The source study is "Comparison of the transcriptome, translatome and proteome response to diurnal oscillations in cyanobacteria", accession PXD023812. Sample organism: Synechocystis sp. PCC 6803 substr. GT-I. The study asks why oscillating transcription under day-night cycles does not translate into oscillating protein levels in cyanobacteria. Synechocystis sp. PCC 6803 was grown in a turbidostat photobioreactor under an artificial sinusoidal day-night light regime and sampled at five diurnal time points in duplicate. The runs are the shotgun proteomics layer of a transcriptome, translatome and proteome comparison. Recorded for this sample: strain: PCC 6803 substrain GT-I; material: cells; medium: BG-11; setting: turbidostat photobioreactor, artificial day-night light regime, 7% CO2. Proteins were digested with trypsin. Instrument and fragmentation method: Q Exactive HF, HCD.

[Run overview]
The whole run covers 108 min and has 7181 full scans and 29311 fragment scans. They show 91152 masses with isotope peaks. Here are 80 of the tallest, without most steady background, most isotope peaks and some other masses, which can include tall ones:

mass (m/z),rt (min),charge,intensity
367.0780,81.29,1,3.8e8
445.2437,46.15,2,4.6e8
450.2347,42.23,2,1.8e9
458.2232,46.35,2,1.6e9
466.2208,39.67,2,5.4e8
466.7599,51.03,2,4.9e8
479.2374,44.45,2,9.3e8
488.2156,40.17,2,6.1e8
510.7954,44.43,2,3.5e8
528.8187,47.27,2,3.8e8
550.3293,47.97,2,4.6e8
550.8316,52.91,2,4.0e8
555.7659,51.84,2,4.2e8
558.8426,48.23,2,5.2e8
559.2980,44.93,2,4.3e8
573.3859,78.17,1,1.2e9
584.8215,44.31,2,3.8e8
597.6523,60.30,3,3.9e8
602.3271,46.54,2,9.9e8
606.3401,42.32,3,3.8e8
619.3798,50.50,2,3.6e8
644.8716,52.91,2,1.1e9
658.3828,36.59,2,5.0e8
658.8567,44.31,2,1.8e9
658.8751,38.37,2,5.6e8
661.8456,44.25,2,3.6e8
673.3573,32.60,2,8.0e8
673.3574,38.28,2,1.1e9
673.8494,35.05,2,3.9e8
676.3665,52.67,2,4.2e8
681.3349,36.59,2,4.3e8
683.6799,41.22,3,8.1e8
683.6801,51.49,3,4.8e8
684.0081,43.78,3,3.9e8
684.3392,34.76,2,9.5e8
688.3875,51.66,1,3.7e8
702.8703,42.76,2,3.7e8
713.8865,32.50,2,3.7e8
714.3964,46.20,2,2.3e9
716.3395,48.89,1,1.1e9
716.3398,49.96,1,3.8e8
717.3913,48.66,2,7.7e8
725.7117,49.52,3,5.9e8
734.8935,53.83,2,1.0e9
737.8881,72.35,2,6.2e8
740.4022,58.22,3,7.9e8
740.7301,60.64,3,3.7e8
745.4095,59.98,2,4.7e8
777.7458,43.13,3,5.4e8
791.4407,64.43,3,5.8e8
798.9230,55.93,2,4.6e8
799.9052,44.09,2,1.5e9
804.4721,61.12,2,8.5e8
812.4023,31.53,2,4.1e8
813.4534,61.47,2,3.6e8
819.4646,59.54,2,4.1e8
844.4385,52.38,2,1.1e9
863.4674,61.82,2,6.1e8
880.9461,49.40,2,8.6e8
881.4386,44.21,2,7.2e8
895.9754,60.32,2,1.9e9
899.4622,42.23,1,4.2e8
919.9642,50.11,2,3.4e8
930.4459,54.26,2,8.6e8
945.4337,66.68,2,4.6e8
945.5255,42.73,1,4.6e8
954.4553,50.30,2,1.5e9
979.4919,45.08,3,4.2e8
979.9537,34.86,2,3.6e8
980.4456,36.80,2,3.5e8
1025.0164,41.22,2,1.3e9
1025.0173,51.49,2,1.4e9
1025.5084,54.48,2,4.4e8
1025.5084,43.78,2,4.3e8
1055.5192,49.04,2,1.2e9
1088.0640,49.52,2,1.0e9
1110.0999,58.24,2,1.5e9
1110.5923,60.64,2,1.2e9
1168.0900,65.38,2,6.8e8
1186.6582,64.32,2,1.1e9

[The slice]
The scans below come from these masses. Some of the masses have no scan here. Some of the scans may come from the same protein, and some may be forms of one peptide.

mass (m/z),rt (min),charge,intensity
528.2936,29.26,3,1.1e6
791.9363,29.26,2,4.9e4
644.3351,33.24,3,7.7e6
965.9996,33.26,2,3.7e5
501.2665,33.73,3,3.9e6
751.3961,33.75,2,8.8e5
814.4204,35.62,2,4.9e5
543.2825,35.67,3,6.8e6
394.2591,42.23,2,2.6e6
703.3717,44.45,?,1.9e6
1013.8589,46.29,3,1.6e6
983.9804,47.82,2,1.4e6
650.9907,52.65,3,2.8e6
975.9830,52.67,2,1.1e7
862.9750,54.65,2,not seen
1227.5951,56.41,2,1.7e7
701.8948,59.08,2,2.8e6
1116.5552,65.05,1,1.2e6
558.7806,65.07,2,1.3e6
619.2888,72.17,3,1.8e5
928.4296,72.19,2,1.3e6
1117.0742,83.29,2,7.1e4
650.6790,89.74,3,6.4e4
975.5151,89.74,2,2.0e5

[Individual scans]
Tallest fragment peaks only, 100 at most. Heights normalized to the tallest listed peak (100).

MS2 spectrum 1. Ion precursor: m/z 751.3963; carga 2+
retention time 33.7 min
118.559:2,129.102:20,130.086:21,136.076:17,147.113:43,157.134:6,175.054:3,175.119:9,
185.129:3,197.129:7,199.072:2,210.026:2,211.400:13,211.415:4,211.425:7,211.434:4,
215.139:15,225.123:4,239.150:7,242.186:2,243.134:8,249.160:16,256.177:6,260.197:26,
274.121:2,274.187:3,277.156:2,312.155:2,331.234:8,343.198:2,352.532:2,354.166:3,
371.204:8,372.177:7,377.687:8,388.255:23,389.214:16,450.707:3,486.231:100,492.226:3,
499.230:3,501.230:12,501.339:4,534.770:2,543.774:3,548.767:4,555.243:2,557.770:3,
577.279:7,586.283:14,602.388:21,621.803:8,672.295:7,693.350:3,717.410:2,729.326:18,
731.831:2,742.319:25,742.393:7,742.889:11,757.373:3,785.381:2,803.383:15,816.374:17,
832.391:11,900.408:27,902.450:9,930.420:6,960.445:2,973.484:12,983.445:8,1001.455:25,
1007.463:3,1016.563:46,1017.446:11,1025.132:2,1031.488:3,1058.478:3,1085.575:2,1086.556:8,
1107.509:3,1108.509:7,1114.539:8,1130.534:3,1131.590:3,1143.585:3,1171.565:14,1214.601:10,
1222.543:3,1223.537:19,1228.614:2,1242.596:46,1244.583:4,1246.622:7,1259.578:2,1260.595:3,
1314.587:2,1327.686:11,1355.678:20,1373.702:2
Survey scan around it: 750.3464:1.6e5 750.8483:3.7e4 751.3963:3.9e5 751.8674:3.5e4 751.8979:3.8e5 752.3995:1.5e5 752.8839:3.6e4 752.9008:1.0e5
Peptide candidates: {"VRDN(deam)GEIDTIGAIK": "99%"}
Protein: Aspartate--tRNA(Asp/Asn) ligase (aspS, P73851)
Peak labels:
129.102  y_1-H2O
130.086  y_1-NH3
147.113  y_1
157.134  int AI-CO
185.129  int AI
197.129  int TI-H2O
215.139  int TI
225.123  int EI-H2O
239.150  b_2-NH3
242.186  y_2-H2O
243.134  int EI
256.177  b_2
260.197  y_2
331.234  y_3
343.198  int TIGA
371.204  b_3
388.255  y_4
450.707  b_8++
486.231  b_4
492.226  b_9-H2O++
501.230  b_9++
501.339  y_5
548.767  b_10-H2O++
557.770  b_10++
577.279  b_11-H2O++
586.283  b_11++
602.388  y_6
621.803  b_12++
672.295  b_6
693.350  y_13-NH3++
717.410  y_7
742.393  prec-H2O++
742.889  prec-NH3++
785.381  b_7
900.408  b_8
983.445  b_9-H2O
1001.455  b_9
1016.563  y_10
1114.539  b_10
1131.590  y_11
1171.565  b_11
1214.601  a_12
1228.614  y_12-H2O
1242.596  b_12
1246.622  y_12
1327.686  a_13
1355.678  b_13

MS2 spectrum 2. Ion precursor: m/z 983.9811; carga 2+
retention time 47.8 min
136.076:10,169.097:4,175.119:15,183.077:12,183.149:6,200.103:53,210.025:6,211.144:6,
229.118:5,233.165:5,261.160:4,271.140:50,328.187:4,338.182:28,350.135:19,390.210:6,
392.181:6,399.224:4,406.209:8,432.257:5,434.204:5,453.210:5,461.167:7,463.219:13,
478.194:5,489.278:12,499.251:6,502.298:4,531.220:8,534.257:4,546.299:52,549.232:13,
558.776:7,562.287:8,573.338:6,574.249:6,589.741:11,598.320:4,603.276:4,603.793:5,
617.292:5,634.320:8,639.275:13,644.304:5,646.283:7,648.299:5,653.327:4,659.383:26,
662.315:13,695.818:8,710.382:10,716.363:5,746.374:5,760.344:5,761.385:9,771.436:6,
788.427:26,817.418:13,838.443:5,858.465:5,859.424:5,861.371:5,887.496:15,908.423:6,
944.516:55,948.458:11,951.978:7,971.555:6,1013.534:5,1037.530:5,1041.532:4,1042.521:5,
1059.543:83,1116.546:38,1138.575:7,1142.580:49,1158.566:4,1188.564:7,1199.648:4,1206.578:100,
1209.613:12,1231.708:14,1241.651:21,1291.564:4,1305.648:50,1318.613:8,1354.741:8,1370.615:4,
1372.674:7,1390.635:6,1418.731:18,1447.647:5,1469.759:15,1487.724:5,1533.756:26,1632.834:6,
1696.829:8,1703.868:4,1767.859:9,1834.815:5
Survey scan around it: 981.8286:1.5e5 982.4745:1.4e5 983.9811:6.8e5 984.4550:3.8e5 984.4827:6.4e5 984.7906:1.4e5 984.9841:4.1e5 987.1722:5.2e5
Peptide candidates: {"AQAYDLVM(ox)N(deam)GVEIGGGSLR": "99%"}
Protein: Aspartate--tRNA(Asp/Asn) ligase (aspS, P73851)
Peak labels:
136.076  immonium Y
175.119  y_1
183.077  b_2-NH3
200.103  b_2
229.118  int DL
271.140  b_3
328.187  int DLV
350.135  int AYD
392.181  int YDL
399.224  int GVEI
406.209  a_4
432.257  y_4
434.204  b_4
463.219  int AYDL
478.194  int QAYD
489.278  y_5
531.220  b_5-H2O
546.299  y_6
549.232  b_5
603.793  y_12++
634.320  a_6
644.304  b_6-H2O
653.327  y_13++
659.383  y_7
662.315  b_6
761.385  b_7
788.427  y_8
887.496  y_9
908.423  b_8
944.516  y_10
948.458  y_18++
951.978  prec-CH4SO++
1041.532  y_11-H2O
1042.521  y_11-NH3
1059.543  y_11
1142.580  y_12-CH4SO
1188.564  y_12-H2O
1206.578  y_12
1241.651  y_13-CH4SO
1305.648  y_13
1354.741  y_14-CH4SO
1418.731  y_14
1469.759  y_15-CH4SO
1533.756  y_15
1632.834  y_16-CH4SO
1696.829  y_16
1703.868  y_17-CH4SO
1767.859  y_17

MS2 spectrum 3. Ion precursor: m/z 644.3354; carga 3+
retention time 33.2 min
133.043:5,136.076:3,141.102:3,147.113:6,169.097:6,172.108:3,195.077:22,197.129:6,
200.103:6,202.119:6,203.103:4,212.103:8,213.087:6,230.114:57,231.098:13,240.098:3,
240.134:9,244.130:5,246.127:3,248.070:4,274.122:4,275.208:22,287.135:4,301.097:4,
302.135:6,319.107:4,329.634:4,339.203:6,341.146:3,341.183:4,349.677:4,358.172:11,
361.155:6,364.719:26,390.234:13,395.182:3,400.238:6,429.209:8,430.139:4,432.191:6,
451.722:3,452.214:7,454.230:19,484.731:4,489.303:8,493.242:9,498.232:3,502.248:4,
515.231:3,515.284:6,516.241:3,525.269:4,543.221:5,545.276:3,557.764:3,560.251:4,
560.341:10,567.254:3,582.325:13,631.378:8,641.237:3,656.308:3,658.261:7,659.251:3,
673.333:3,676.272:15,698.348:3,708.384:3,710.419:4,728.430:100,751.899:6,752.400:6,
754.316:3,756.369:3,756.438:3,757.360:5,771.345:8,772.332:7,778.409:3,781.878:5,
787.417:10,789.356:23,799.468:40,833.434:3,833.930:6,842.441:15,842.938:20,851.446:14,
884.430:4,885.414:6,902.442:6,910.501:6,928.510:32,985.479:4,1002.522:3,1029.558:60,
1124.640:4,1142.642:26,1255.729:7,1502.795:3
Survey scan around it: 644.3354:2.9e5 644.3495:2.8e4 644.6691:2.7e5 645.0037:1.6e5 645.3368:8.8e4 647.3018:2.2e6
Peptide candidates: {"TQQASC(cam)LLTEAPAAVDKK": "99%"}
Protein: Aspartate--tRNA(Asp/Asn) ligase (aspS, P73851)
Peak labels:
133.043  immonium C(cam)
141.102  int AP-CO
147.113  y_1
169.097  int AP
172.108  int QA-CO
200.103  int QA
202.119  a_2
203.103  int TE-CO
212.103  b_2-H2O
213.087  b_2-NH3
230.114  b_2
231.098  int TE
240.134  int APA
244.130  int DK
246.127  int C(cam)L-CO
248.070  int SC(cam)
274.122  int C(cam)L
275.208  y_2
287.135  int QAS
301.097  int ASC(cam)-H2O
302.135  int TEA
319.107  int ASC(cam)
339.203  int PAAV
341.146  b_3-NH3
358.172  b_3
361.155  int SC(cam)L
364.719  y_7++
390.234  y_3
400.238  y_8++
429.209  b_4
432.191  int ASC(cam)L
454.230  int PAAVD
489.303  y_4
498.232  b_5-H2O
515.284  y_10++
516.241  b_5
560.341  y_5
582.325  int PAAVDK
631.378  y_6
658.261  b_6-H2O
659.251  b_6-NH3
676.272  b_6
708.384  y_13++
710.419  y_7-H2O
728.430  y_7
751.899  y_14++
752.400  y_14++ isotope
771.345  b_7-H2O
772.332  b_7-NH3
778.409  y_15-H2O++
787.417  y_15++
789.356  b_7
799.468  y_8
842.441  y_16-H2O++
842.938  y_16-NH3++
851.446  y_16++
884.430  b_8-H2O
885.414  b_8-NH3
902.442  b_8
910.501  y_9-H2O
928.510  y_9
985.479  b_9-H2O
1029.558  y_10
1124.640  y_11-H2O
1142.642  y_11
1255.729  y_12
1502.795  y_14

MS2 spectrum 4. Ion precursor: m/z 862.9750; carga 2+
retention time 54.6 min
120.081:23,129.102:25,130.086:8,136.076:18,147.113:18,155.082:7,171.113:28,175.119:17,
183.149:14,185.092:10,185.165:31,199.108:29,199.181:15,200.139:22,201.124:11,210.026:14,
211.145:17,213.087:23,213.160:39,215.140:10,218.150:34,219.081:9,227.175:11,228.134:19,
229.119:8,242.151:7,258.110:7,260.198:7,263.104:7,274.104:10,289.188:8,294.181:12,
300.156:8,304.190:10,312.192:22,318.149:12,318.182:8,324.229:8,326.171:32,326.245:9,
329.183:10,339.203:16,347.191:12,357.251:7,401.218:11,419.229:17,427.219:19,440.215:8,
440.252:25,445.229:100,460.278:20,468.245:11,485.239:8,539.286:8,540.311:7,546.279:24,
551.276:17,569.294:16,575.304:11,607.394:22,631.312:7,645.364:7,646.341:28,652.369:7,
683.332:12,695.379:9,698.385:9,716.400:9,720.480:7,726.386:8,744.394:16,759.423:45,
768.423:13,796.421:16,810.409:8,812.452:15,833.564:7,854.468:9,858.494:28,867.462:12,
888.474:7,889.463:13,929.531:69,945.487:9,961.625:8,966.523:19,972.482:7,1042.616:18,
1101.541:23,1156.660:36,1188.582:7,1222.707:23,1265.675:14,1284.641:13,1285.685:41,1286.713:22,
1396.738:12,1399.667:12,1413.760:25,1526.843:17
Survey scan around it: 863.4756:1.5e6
Peptide candidates: {"TPLQENIAVIADIEAK": "99%"}
Protein: CinA-like protein (slr0427, Q55760)
Peak labels:
129.102  y_1-H2O
130.086  y_1-NH3
147.113  y_1
171.113  a_2
183.149  int PL-CO
185.165  int VI-CO
199.108  b_2
200.139  y_2-H2O
201.124  y_2-NH3
211.145  int PL
213.160  int VI
218.150  y_2
228.134  int NI
229.119  int DI
242.151  int LQ
258.110  int QE
294.181  b_3-H2O
300.156  int IAD
312.192  b_3
329.183  y_3-H2O
339.203  int PLQ
347.191  y_3
440.252  b_4
460.278  y_4
468.245  int PLQE
485.239  int LQEN
569.294  b_5
575.304  y_5
646.341  y_6
683.332  b_6
698.385  y_13-H2O++
759.423  y_7
768.423  a_7
796.421  b_7
812.452  y_15++
854.468  prec-NH3++
858.494  y_8
867.462  b_8
929.531  y_9
966.523  b_9
1042.616  y_10
1156.660  y_11
1265.675  b_12
1396.738  y_13-NH3
1413.760  y_13
1526.843  y_14

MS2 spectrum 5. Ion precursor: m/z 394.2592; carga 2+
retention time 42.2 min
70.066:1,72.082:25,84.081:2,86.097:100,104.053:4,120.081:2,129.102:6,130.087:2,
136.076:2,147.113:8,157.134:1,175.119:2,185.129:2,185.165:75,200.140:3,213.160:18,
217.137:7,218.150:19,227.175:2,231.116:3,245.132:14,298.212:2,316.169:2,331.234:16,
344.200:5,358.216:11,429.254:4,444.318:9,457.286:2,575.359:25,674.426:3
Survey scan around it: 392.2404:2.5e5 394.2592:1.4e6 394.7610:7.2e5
Peptide candidates: {"LVMLLAK": "99%"}
Protein: Aspartate--tRNA(Asp/Asn) ligase (aspS, P73851)
Peak labels:
72.082  immonium V
84.081  immonium K-NH3
86.097  immonium L/I
104.053  immonium M
129.102  y_1-H2O
130.087  y_1-NH3
147.113  y_1
157.134  int LA-CO
185.129  int LA
185.165  a_2
200.140  y_2-H2O
213.160  b_2
217.137  int ML-CO
218.150  y_2
227.175  int LL
231.116  int VM
245.132  int ML
298.212  int LLA
331.234  y_3
344.200  b_3
358.216  int MLL
429.254  int MLLA
444.318  y_4
457.286  b_4
575.359  y_5
674.426  y_6

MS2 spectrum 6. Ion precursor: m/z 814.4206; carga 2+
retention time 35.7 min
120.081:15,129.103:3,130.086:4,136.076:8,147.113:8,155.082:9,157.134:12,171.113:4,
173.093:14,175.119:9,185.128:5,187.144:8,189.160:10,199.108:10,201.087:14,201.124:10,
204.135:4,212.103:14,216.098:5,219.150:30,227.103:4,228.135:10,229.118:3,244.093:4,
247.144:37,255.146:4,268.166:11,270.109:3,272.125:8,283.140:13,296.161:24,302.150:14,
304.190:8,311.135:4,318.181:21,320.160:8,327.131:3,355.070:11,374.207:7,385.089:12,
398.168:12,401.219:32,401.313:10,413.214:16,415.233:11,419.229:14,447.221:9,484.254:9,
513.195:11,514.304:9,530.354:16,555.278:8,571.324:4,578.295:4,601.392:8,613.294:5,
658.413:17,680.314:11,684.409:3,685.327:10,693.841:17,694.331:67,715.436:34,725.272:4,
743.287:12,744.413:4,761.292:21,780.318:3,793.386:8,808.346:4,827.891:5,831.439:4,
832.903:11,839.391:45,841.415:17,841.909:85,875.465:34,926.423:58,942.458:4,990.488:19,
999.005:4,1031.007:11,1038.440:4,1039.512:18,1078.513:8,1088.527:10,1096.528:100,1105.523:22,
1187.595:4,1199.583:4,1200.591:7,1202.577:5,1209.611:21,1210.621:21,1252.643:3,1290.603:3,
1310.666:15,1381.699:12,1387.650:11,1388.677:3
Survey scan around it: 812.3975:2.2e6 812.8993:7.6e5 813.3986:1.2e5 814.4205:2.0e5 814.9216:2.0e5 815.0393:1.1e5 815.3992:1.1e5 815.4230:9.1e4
Peptide candidates: {"VFATIGLSPEEAHEK": "99%"}
Protein: Aspartate--tRNA(Asp/Asn) ligase (aspS, P73851)
Peak labels:
120.081  immonium F
129.103  y_1-H2O
130.086  y_1-NH3
147.113  y_1
219.150  a_2
247.144  b_2
302.150  int FAT-H2O
318.181  b_3
320.160  int FAT
401.219  b_4-H2O
413.214  y_3
419.229  b_4
484.254  y_4
514.304  b_5-H2O
571.324  b_6-H2O
613.294  y_5
684.409  b_7-H2O
839.391  y_7
926.423  y_8
1039.512  y_9
1078.513  y_10-H2O
1096.528  y_10
1209.611  y_11
1210.621  y_11 isotope
1310.666  y_12
1381.699  y_13

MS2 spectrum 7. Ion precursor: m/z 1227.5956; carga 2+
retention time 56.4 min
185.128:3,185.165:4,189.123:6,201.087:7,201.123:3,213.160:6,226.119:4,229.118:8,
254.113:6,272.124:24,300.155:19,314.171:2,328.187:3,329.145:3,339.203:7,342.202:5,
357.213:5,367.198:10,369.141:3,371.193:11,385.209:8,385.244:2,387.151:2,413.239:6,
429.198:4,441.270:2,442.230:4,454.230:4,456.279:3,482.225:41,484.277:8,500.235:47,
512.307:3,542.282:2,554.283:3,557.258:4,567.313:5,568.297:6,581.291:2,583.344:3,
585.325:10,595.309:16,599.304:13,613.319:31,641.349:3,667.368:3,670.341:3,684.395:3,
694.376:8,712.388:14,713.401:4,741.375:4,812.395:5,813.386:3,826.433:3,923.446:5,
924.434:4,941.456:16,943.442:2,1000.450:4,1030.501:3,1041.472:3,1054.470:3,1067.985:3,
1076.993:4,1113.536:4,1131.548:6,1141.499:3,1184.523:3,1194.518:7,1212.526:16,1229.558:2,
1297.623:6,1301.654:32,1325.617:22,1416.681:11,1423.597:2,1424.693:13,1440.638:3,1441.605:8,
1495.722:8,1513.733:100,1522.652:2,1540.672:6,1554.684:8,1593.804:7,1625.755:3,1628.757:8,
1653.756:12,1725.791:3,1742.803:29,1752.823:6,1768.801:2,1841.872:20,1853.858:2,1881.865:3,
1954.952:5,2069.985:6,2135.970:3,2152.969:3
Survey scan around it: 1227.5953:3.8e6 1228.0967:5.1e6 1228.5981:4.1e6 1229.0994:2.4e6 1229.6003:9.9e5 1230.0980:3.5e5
Peptide candidates: no confident match

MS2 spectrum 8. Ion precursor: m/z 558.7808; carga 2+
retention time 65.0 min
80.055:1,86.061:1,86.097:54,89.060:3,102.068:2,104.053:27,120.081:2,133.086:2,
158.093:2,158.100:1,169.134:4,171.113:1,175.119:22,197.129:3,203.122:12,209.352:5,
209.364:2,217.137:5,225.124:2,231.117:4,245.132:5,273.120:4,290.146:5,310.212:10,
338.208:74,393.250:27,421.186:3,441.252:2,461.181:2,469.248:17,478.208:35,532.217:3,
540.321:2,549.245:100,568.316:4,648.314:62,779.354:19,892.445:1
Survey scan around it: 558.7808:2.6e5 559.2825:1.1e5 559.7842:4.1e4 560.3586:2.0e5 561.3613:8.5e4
Peptide candidates: {"(pyro)-QLLMVAGMDR": "99%"}
Protein: Aspartate--tRNA(Asp/Asn) ligase (aspS, P73851)
Peak labels:
86.097  immonium L/I
104.053  immonium M
158.093  y_1-NH3
171.113  int VA
175.119  y_1
197.129  a_2
203.122  int MV-CO
217.137  int LM-CO
225.124  b_2
231.117  int MV
245.132  int LM
273.120  y_2-NH3
290.146  y_2
310.212  a_3
338.208  b_3
421.186  y_3
441.252  a_4
461.181  y_4-NH3
469.248  b_4
478.208  y_4
532.217  y_5-NH3
540.321  a_5
549.245  y_5
568.316  b_5
648.314  y_6
779.354  y_7
892.445  y_8

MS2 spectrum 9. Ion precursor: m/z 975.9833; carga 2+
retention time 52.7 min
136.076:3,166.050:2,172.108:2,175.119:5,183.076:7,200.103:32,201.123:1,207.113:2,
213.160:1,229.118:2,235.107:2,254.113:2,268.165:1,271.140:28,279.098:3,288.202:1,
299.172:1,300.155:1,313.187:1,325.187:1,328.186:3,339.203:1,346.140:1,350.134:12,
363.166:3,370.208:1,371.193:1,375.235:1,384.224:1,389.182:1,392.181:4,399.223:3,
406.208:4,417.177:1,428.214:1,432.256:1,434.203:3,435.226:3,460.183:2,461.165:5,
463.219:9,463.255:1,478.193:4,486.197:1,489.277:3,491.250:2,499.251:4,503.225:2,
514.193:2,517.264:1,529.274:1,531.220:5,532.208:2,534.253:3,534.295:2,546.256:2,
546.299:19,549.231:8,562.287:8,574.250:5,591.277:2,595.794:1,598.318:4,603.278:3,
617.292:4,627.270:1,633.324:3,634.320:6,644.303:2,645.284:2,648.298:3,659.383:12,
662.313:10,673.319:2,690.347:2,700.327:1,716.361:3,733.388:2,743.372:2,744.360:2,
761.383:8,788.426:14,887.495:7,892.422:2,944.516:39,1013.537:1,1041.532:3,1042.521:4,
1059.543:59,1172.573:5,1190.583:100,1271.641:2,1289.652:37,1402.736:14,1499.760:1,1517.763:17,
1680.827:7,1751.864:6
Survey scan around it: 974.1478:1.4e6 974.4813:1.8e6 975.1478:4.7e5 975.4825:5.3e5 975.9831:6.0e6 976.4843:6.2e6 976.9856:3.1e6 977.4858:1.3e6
Against scan 2, this peptide measures about 16.00 Da lighter. Recurring here: that scan's y_4, y_5, y_6, y_7, y_8, y_9, y_10 and y_11. Moved by the same mass, divided by the ion's charge: scan 2's b_8 to 892.422, y_12 to 1190.583, y_12++ to 595.794, y_13 to 1289.652, y_14 to 1402.736.
Peptide candidates: {"AQAYDLVMN(deam)GVEIGGGSLR": "99%"}
Protein: Aspartate--tRNA(Asp/Asn) ligase (aspS, P73851)
Peak labels:
136.076  immonium Y
172.108  a_2
175.119  y_1
183.076  b_2-NH3
200.103  b_2
201.123  int SL
207.113  int AY-CO
213.160  int LV
229.118  int DL
235.107  int AY
254.113  b_3-NH3
271.140  b_3
279.098  int YD
288.202  y_2
300.155  int EIG
328.186  int DLV
346.140  int VMN(deam)
350.134  int AYD
363.166  int QAY
375.235  y_3
392.181  int YDL
399.223  int GVEI
406.208  a_4
417.177  b_4-NH3
432.256  y_4
434.203  b_4
463.219  int AYDL
478.193  int QAYD
489.277  y_5
491.250  int YDLV
529.274  y_6-NH3
531.220  b_5-H2O
532.208  b_5-NH3
546.299  y_6
549.231  b_5
595.794  y_12++
634.320  a_6
644.303  b_6-H2O
645.284  b_6-NH3
659.383  y_7
662.313  b_6
733.388  a_7
743.372  b_7-H2O
744.360  b_7-NH3
761.383  b_7
788.426  y_8
887.495  y_9
892.422  b_8
944.516  y_10
1041.532  y_11-H2O
1042.521  y_11-NH3
1059.543  y_11
1172.573  y_12-H2O
1190.583  y_12
1271.641  y_13-H2O
1289.652  y_13
1402.736  y_14
1499.760  y_15-H2O
1517.763  y_15
1680.827  y_16
1751.864  y_17

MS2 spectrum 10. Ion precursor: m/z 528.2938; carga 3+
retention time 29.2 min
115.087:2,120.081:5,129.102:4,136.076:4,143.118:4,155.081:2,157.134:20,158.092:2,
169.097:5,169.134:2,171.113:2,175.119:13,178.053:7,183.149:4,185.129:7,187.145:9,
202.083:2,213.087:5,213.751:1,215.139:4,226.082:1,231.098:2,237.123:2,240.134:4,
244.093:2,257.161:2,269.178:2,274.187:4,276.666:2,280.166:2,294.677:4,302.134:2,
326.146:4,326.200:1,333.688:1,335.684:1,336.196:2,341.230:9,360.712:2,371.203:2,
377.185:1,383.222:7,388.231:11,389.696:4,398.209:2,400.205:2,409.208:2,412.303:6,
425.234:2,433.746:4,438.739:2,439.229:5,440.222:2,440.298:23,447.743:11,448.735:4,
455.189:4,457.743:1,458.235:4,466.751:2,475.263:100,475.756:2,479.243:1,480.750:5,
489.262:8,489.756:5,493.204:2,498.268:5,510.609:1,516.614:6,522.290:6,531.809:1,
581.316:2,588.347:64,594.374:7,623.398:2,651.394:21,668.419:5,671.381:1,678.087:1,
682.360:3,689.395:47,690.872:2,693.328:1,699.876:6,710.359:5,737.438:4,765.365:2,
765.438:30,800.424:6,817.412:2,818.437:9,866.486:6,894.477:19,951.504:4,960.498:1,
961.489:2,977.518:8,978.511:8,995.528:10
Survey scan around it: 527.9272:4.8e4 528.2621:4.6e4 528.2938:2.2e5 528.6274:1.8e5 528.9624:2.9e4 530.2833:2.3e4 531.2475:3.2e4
Peptide candidates: {"AIRVPGGNETISNVR": "99%"}
Protein: Aspartate--tRNA(Asp/Asn) ligase (aspS, P73851)
Peak labels:
155.081  int PG
157.134  a_2
158.092  y_1-NH3
175.119  y_1
185.129  b_2
187.145  int TI-CO
202.083  int SN
213.087  int ET-H2O
215.139  int TI
226.082  int NE-H2O
231.098  int ET
244.093  int NE
257.161  y_2-NH3
269.178  b_5++
274.187  y_2
294.677  y_5++
326.146  int PGGN
326.200  b_7++
336.196  y_6-H2O++
341.230  b_3
371.203  y_3-NH3
383.222  b_8++
388.231  y_3
412.303  a_4
438.739  b_9-H2O++
439.229  b_9-NH3++
440.298  b_4
447.743  b_9++
455.189  int PGGNE
457.743  y_8-H2O++
458.235  y_4-NH3
475.263  y_4
489.262  b_10-H2O++
489.756  b_10-NH3++
498.268  b_10++
522.290  prec-H2O+++
588.347  y_5
594.374  b_6
623.398  a_7
651.394  b_7
671.381  y_6-H2O
689.395  y_6
690.872  y_13-H2O++
699.876  y_13++
737.438  a_8
765.438  b_8
800.424  y_7-H2O
818.437  y_7
866.486  a_9
894.477  b_9
977.518  b_10-H2O
995.528  b_10

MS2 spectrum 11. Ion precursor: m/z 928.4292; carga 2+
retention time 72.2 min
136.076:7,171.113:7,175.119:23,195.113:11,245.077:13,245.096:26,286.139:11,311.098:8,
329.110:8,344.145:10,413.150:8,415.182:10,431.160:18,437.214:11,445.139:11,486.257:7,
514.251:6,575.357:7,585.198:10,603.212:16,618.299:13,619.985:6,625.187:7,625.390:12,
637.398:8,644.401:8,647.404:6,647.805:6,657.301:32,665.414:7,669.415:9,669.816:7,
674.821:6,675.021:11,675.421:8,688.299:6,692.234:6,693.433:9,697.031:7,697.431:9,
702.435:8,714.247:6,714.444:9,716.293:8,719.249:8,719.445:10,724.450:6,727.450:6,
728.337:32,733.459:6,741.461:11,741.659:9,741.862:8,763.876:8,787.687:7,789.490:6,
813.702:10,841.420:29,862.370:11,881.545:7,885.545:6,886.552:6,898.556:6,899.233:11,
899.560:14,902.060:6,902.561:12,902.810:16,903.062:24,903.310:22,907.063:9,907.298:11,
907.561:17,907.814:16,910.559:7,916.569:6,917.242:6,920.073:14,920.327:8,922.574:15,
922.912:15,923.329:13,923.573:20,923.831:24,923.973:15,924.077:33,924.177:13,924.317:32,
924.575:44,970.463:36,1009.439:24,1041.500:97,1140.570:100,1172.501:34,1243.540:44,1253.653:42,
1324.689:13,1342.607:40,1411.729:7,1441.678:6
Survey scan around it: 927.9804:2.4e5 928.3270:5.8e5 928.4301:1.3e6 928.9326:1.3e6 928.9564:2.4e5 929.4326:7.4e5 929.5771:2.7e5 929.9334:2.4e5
Peptide candidates: {"GLDEVVAYFEDWEGAR": "99%"}
Protein: DNA ligase (ligA, P72588)
Peak labels:
136.076  immonium Y
171.113  b_2
175.119  y_1
286.139  b_3
415.182  b_4
486.257  a_5
514.251  b_5
618.299  y_5
716.293  y_6-NH3
862.370  y_7
1009.439  y_8
1172.501  y_9
1243.540  y_10
1342.607  y_11
1441.678  y_12

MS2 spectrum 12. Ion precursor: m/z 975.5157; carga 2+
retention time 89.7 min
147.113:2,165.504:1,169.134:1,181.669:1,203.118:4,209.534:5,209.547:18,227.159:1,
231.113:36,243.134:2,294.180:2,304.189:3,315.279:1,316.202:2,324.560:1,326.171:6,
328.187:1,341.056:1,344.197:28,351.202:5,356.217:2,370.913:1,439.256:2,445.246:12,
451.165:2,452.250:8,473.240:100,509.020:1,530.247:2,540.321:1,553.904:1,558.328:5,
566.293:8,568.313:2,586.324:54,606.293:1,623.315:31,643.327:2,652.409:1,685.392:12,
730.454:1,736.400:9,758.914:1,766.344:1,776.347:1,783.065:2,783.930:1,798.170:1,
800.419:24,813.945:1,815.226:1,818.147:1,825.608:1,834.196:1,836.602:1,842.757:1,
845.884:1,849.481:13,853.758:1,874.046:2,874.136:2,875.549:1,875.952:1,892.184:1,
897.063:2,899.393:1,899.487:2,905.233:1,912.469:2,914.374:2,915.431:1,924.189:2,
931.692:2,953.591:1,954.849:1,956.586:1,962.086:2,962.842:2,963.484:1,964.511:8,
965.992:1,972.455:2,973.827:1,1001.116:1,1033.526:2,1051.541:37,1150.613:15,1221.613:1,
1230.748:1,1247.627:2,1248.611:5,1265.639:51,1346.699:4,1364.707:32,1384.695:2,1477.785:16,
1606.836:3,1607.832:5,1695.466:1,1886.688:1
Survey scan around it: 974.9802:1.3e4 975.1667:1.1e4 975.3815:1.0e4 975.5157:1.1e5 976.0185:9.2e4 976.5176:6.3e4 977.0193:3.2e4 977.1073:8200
Peptide candidates: {"(+26)-FGLELVDVSDLLGNTGFK": "90%"}
Protein: Aspartate--tRNA(Asp/Asn) ligase (aspS, P73851)
Peak labels:
147.113  y_1
203.118  a_2
231.113  b_2
243.134  int LE
294.180  y_2
316.202  a_3
328.187  int LVD
344.197  b_3
351.202  y_3
356.217  int LEL
445.246  a_4
452.250  y_4
473.240  b_4
558.328  a_5
566.293  y_5
568.313  b_5-H2O
586.324  b_5
606.293  y_6-NH3
623.315  y_6
685.392  b_6
736.400  y_7
800.419  b_7
849.481  y_8
899.487  b_8
964.511  y_9
1033.526  y_10-H2O
1051.541  y_10
1150.613  y_11
1247.627  y_12-H2O
1248.611  y_12-NH3
1265.639  y_12
1346.699  y_13-H2O
1364.707  y_13
1477.785  y_14
1606.836  y_15
1607.832  y_15 isotope

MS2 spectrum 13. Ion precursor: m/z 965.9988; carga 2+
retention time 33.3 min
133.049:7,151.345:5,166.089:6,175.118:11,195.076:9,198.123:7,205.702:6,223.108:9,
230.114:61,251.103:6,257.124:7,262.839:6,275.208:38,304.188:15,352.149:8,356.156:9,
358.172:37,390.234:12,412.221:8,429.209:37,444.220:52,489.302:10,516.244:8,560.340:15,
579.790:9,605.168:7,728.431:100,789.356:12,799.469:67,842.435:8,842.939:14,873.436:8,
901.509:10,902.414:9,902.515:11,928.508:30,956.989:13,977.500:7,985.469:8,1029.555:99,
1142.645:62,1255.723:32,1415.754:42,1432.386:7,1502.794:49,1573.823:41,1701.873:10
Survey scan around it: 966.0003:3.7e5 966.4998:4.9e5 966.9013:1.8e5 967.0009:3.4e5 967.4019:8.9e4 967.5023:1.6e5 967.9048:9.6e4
The same neutral mass as scan 3, at another charge and at about the same time. Shared peaks include scan 3's y_5, y_7, y_8, y_9, y_10, y_11, y_12 and y_14.
Peptide candidates: {"TQQASC(cam)LLTEAPAAVDKK": "99%"}
Protein: Aspartate--tRNA(Asp/Asn) ligase (aspS, P73851)
Peak labels:
230.114  b_2
257.124  int QQ
275.208  y_2
358.172  b_3
390.234  y_3
429.209  b_4
489.302  y_4
516.244  b_5
560.340  y_5
728.431  y_7
789.356  b_7
799.469  y_8
842.435  y_16-H2O++
842.939  y_16-NH3++
928.508  y_9
956.989  prec-H2O++
985.469  b_9-H2O
1029.555  y_10
1142.645  y_11
1255.723  y_12
1415.754  y_13
1502.794  y_14
1573.823  y_15
1701.873  y_16

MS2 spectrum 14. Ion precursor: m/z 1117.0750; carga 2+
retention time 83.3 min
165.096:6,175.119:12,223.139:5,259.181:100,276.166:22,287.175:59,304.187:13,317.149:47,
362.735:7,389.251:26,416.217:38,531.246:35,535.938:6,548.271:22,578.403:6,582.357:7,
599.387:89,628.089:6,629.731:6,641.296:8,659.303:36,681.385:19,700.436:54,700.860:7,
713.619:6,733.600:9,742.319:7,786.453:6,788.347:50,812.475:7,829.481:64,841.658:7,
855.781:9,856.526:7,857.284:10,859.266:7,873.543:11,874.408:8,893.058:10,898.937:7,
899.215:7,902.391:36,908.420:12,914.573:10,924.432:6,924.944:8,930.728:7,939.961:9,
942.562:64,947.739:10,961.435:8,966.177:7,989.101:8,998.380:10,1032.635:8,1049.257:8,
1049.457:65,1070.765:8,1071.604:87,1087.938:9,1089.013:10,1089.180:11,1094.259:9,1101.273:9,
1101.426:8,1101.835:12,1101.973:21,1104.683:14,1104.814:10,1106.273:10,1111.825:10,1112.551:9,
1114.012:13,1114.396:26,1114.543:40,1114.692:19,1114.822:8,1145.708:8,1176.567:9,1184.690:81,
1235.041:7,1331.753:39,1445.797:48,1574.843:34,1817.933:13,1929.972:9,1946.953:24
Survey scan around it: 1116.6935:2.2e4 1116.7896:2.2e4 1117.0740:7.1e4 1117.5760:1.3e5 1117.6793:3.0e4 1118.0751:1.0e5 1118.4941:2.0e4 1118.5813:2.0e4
Peptide candidates: {"(+26)-FLEDQENFLEIETPILTR": "90%"}
Protein: Aspartate--tRNA(Asp/Asn) ligase (aspS, P73851)
Peak labels:
175.119  y_1
259.181  a_2
276.166  y_2
287.175  b_2
389.251  y_3
416.217  b_3
531.246  b_4
582.357  y_5-NH3
599.387  y_5
641.296  b_5-H2O
659.303  b_5
700.436  y_6
788.347  b_6
829.481  y_7
902.391  b_7
942.562  y_8
1049.457  b_8
1071.604  y_9
1184.690  y_10
1331.753  y_11
1445.797  y_12
1574.843  y_13
1817.933  y_15
1946.953  y_16

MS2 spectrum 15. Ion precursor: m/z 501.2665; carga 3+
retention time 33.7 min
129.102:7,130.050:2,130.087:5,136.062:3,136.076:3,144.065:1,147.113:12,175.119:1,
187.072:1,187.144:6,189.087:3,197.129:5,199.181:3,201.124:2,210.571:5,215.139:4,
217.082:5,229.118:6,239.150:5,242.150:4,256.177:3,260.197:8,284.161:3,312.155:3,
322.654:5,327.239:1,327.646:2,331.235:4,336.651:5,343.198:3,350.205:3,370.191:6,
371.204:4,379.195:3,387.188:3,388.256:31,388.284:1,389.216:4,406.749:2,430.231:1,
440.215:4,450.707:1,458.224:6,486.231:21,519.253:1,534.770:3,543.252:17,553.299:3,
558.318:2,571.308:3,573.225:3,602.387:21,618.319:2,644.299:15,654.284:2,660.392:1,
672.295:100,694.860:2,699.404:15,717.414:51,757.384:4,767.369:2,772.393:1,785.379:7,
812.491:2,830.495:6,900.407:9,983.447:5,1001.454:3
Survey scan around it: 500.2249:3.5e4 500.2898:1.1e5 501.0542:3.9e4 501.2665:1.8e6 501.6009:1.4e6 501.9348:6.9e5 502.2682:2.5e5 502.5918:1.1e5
The same neutral mass as scan 1, in a different charge state and at about the same time. Shared peaks include that scan's b_8++, b_9, y_1, y_2, y_3, y_4, y_6 and y_7.
Peptide candidates: {"VRDN(deam)GEIDTIGAIK": "99%"}
Protein: Aspartate--tRNA(Asp/Asn) ligase (aspS, P73851)
Peak labels:
129.102  y_1-H2O
130.087  y_1-NH3
147.113  y_1
187.072  int GE
187.144  int TI-CO
189.087  int DT-CO
197.129  int TI-H2O
201.124  int ID-CO
215.139  int TI
217.082  int DT
229.118  int ID
239.150  b_2-NH3
242.150  int IGA
256.177  b_2
260.197  y_2
327.646  b_6-H2O++
331.235  y_3
336.651  b_6++
343.198  int TIGA
350.205  y_7-H2O++
371.204  b_3
387.188  int DTIG
388.256  y_4
406.749  y_8-H2O++
450.707  b_8++
486.231  b_4
543.252  b_5
602.387  y_6
644.299  a_6
654.284  b_6-H2O
672.295  b_6
699.404  y_7-H2O
717.414  y_7
757.384  a_7
767.369  b_7-H2O
785.379  b_7
812.491  y_8-H2O
830.495  y_8
900.407  b_8
983.447  b_9-H2O
1001.454  b_9

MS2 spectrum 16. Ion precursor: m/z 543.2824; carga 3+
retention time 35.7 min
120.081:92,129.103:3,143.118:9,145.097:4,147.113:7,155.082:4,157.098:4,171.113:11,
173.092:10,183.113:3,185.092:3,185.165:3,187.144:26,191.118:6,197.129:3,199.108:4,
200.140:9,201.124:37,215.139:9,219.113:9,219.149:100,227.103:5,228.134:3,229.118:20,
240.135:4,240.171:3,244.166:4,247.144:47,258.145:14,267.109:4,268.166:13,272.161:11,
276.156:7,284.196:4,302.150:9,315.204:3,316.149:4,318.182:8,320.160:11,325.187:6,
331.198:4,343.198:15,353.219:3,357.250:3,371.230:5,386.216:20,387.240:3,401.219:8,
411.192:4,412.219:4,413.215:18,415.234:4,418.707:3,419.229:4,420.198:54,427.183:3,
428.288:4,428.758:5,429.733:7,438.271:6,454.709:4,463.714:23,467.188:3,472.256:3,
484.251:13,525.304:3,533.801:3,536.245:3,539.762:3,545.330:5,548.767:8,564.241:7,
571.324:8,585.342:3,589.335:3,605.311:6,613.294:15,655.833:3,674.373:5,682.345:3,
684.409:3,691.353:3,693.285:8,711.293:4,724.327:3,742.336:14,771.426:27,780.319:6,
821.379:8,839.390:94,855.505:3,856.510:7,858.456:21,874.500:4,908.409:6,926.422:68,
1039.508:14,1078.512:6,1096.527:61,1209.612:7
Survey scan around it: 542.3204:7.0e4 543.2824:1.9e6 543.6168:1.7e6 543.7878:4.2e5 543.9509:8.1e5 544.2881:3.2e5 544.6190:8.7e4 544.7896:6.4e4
The same neutral mass as scan 6, at another charge and at about the same time. Shared peaks include scan 6's y_3, y_4, y_5, y_7, y_8, y_9, y_10 and y_11.
Peptide candidates: {"VFATIGLSPEEAHEK": "99%"}
Protein: Aspartate--tRNA(Asp/Asn) ligase (aspS, P73851)
Peak labels:
120.081  immonium F
129.103  y_1-H2O
143.118  int IG-CO
145.097  int AT-CO
147.113  y_1
155.082  int AT-H2O
157.098  int SP-CO
171.113  int IG
173.092  int AT
183.113  int LS-H2O
185.092  int SP
187.144  int TI-CO
191.118  int FA-CO
197.129  int TI-H2O
199.108  int PE-CO
201.124  int LS
215.139  int TI
219.113  int FA
219.149  a_2
227.103  int PE
247.144  b_2
258.145  y_2-H2O
267.109  int HE
272.161  int TIG
276.156  y_2
284.196  int IGL
302.150  int FAT-H2O
318.182  b_3
320.160  int FAT
343.198  int ATIG
371.230  int IGLS
401.219  b_4-H2O
411.192  y_7-H2O++
413.215  y_3
419.229  b_4
420.198  y_7++
427.183  int PEEA
454.709  y_8-H2O++
463.714  y_8++
467.188  int EEAH
484.251  y_4
539.762  y_10-H2O++
548.767  y_10++
564.241  int PEEAH
571.324  b_6-H2O
589.335  b_6
605.311  y_11++
613.294  y_5
655.833  y_12++
682.345  y_13-H2O++
684.409  b_7-H2O
691.353  y_13++
693.285  int PEEAHE
724.327  y_6-H2O
742.336  y_6
821.379  y_7-H2O
839.390  y_7
908.409  y_8-H2O
926.422  y_8
1039.508  y_9
1078.512  y_10-H2O
1096.527  y_10
1209.612  y_11

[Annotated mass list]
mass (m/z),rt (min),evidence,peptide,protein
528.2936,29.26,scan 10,AIRVPGGNETISNVR,aspS
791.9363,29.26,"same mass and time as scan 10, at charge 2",AIRVPGGNETISNVR,aspS
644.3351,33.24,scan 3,TQQASC(cam)LLTEAPAAVDKK,aspS
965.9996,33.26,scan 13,TQQASC(cam)LLTEAPAAVDKK,aspS
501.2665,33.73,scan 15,VRDN(deam)GEIDTIGAIK,aspS
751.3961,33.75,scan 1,VRDN(deam)GEIDTIGAIK,aspS
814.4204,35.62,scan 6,VFATIGLSPEEAHEK,aspS
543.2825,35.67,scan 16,VFATIGLSPEEAHEK,aspS
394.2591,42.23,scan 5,LVMLLAK,aspS
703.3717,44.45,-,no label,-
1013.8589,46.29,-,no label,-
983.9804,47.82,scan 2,AQAYDLVM(ox)N(deam)GVEIGGGSLR,aspS
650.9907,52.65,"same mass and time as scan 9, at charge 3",AQAYDLVMN(deam)GVEIGGGSLR,aspS
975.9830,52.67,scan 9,AQAYDLVMN(deam)GVEIGGGSLR,aspS
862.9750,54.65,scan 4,TPLQENIAVIADIEAK,slr0427
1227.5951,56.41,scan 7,no label,-
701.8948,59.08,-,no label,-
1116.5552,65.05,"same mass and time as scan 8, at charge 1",(pyro)-QLLMVAGMDR,aspS
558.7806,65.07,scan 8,(pyro)-QLLMVAGMDR,aspS
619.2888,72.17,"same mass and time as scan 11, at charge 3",GLDEVVAYFEDWEGAR,ligA
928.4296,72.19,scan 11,GLDEVVAYFEDWEGAR,ligA
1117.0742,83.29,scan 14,(+26)-FLEDQENFLEIETPILTR,aspS
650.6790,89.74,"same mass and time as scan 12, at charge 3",(+26)-FGLELVDVSDLLGNTGFK,aspS
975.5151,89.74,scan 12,(+26)-FGLELVDVSDLLGNTGFK,aspS

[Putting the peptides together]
- Scans 1, 2, 3, 5, 6, 8, 9, 10, 12, 13, 14, 15 and 16: 9 peptides of Aspartate--tRNA(Asp/Asn) ligase (aspS, P73851). These scans cover residues 157-174, 206-215, 296-313, 327-341, 365-378, 477-495, 505-519, 544-550 and 563-580 of its 599 residues.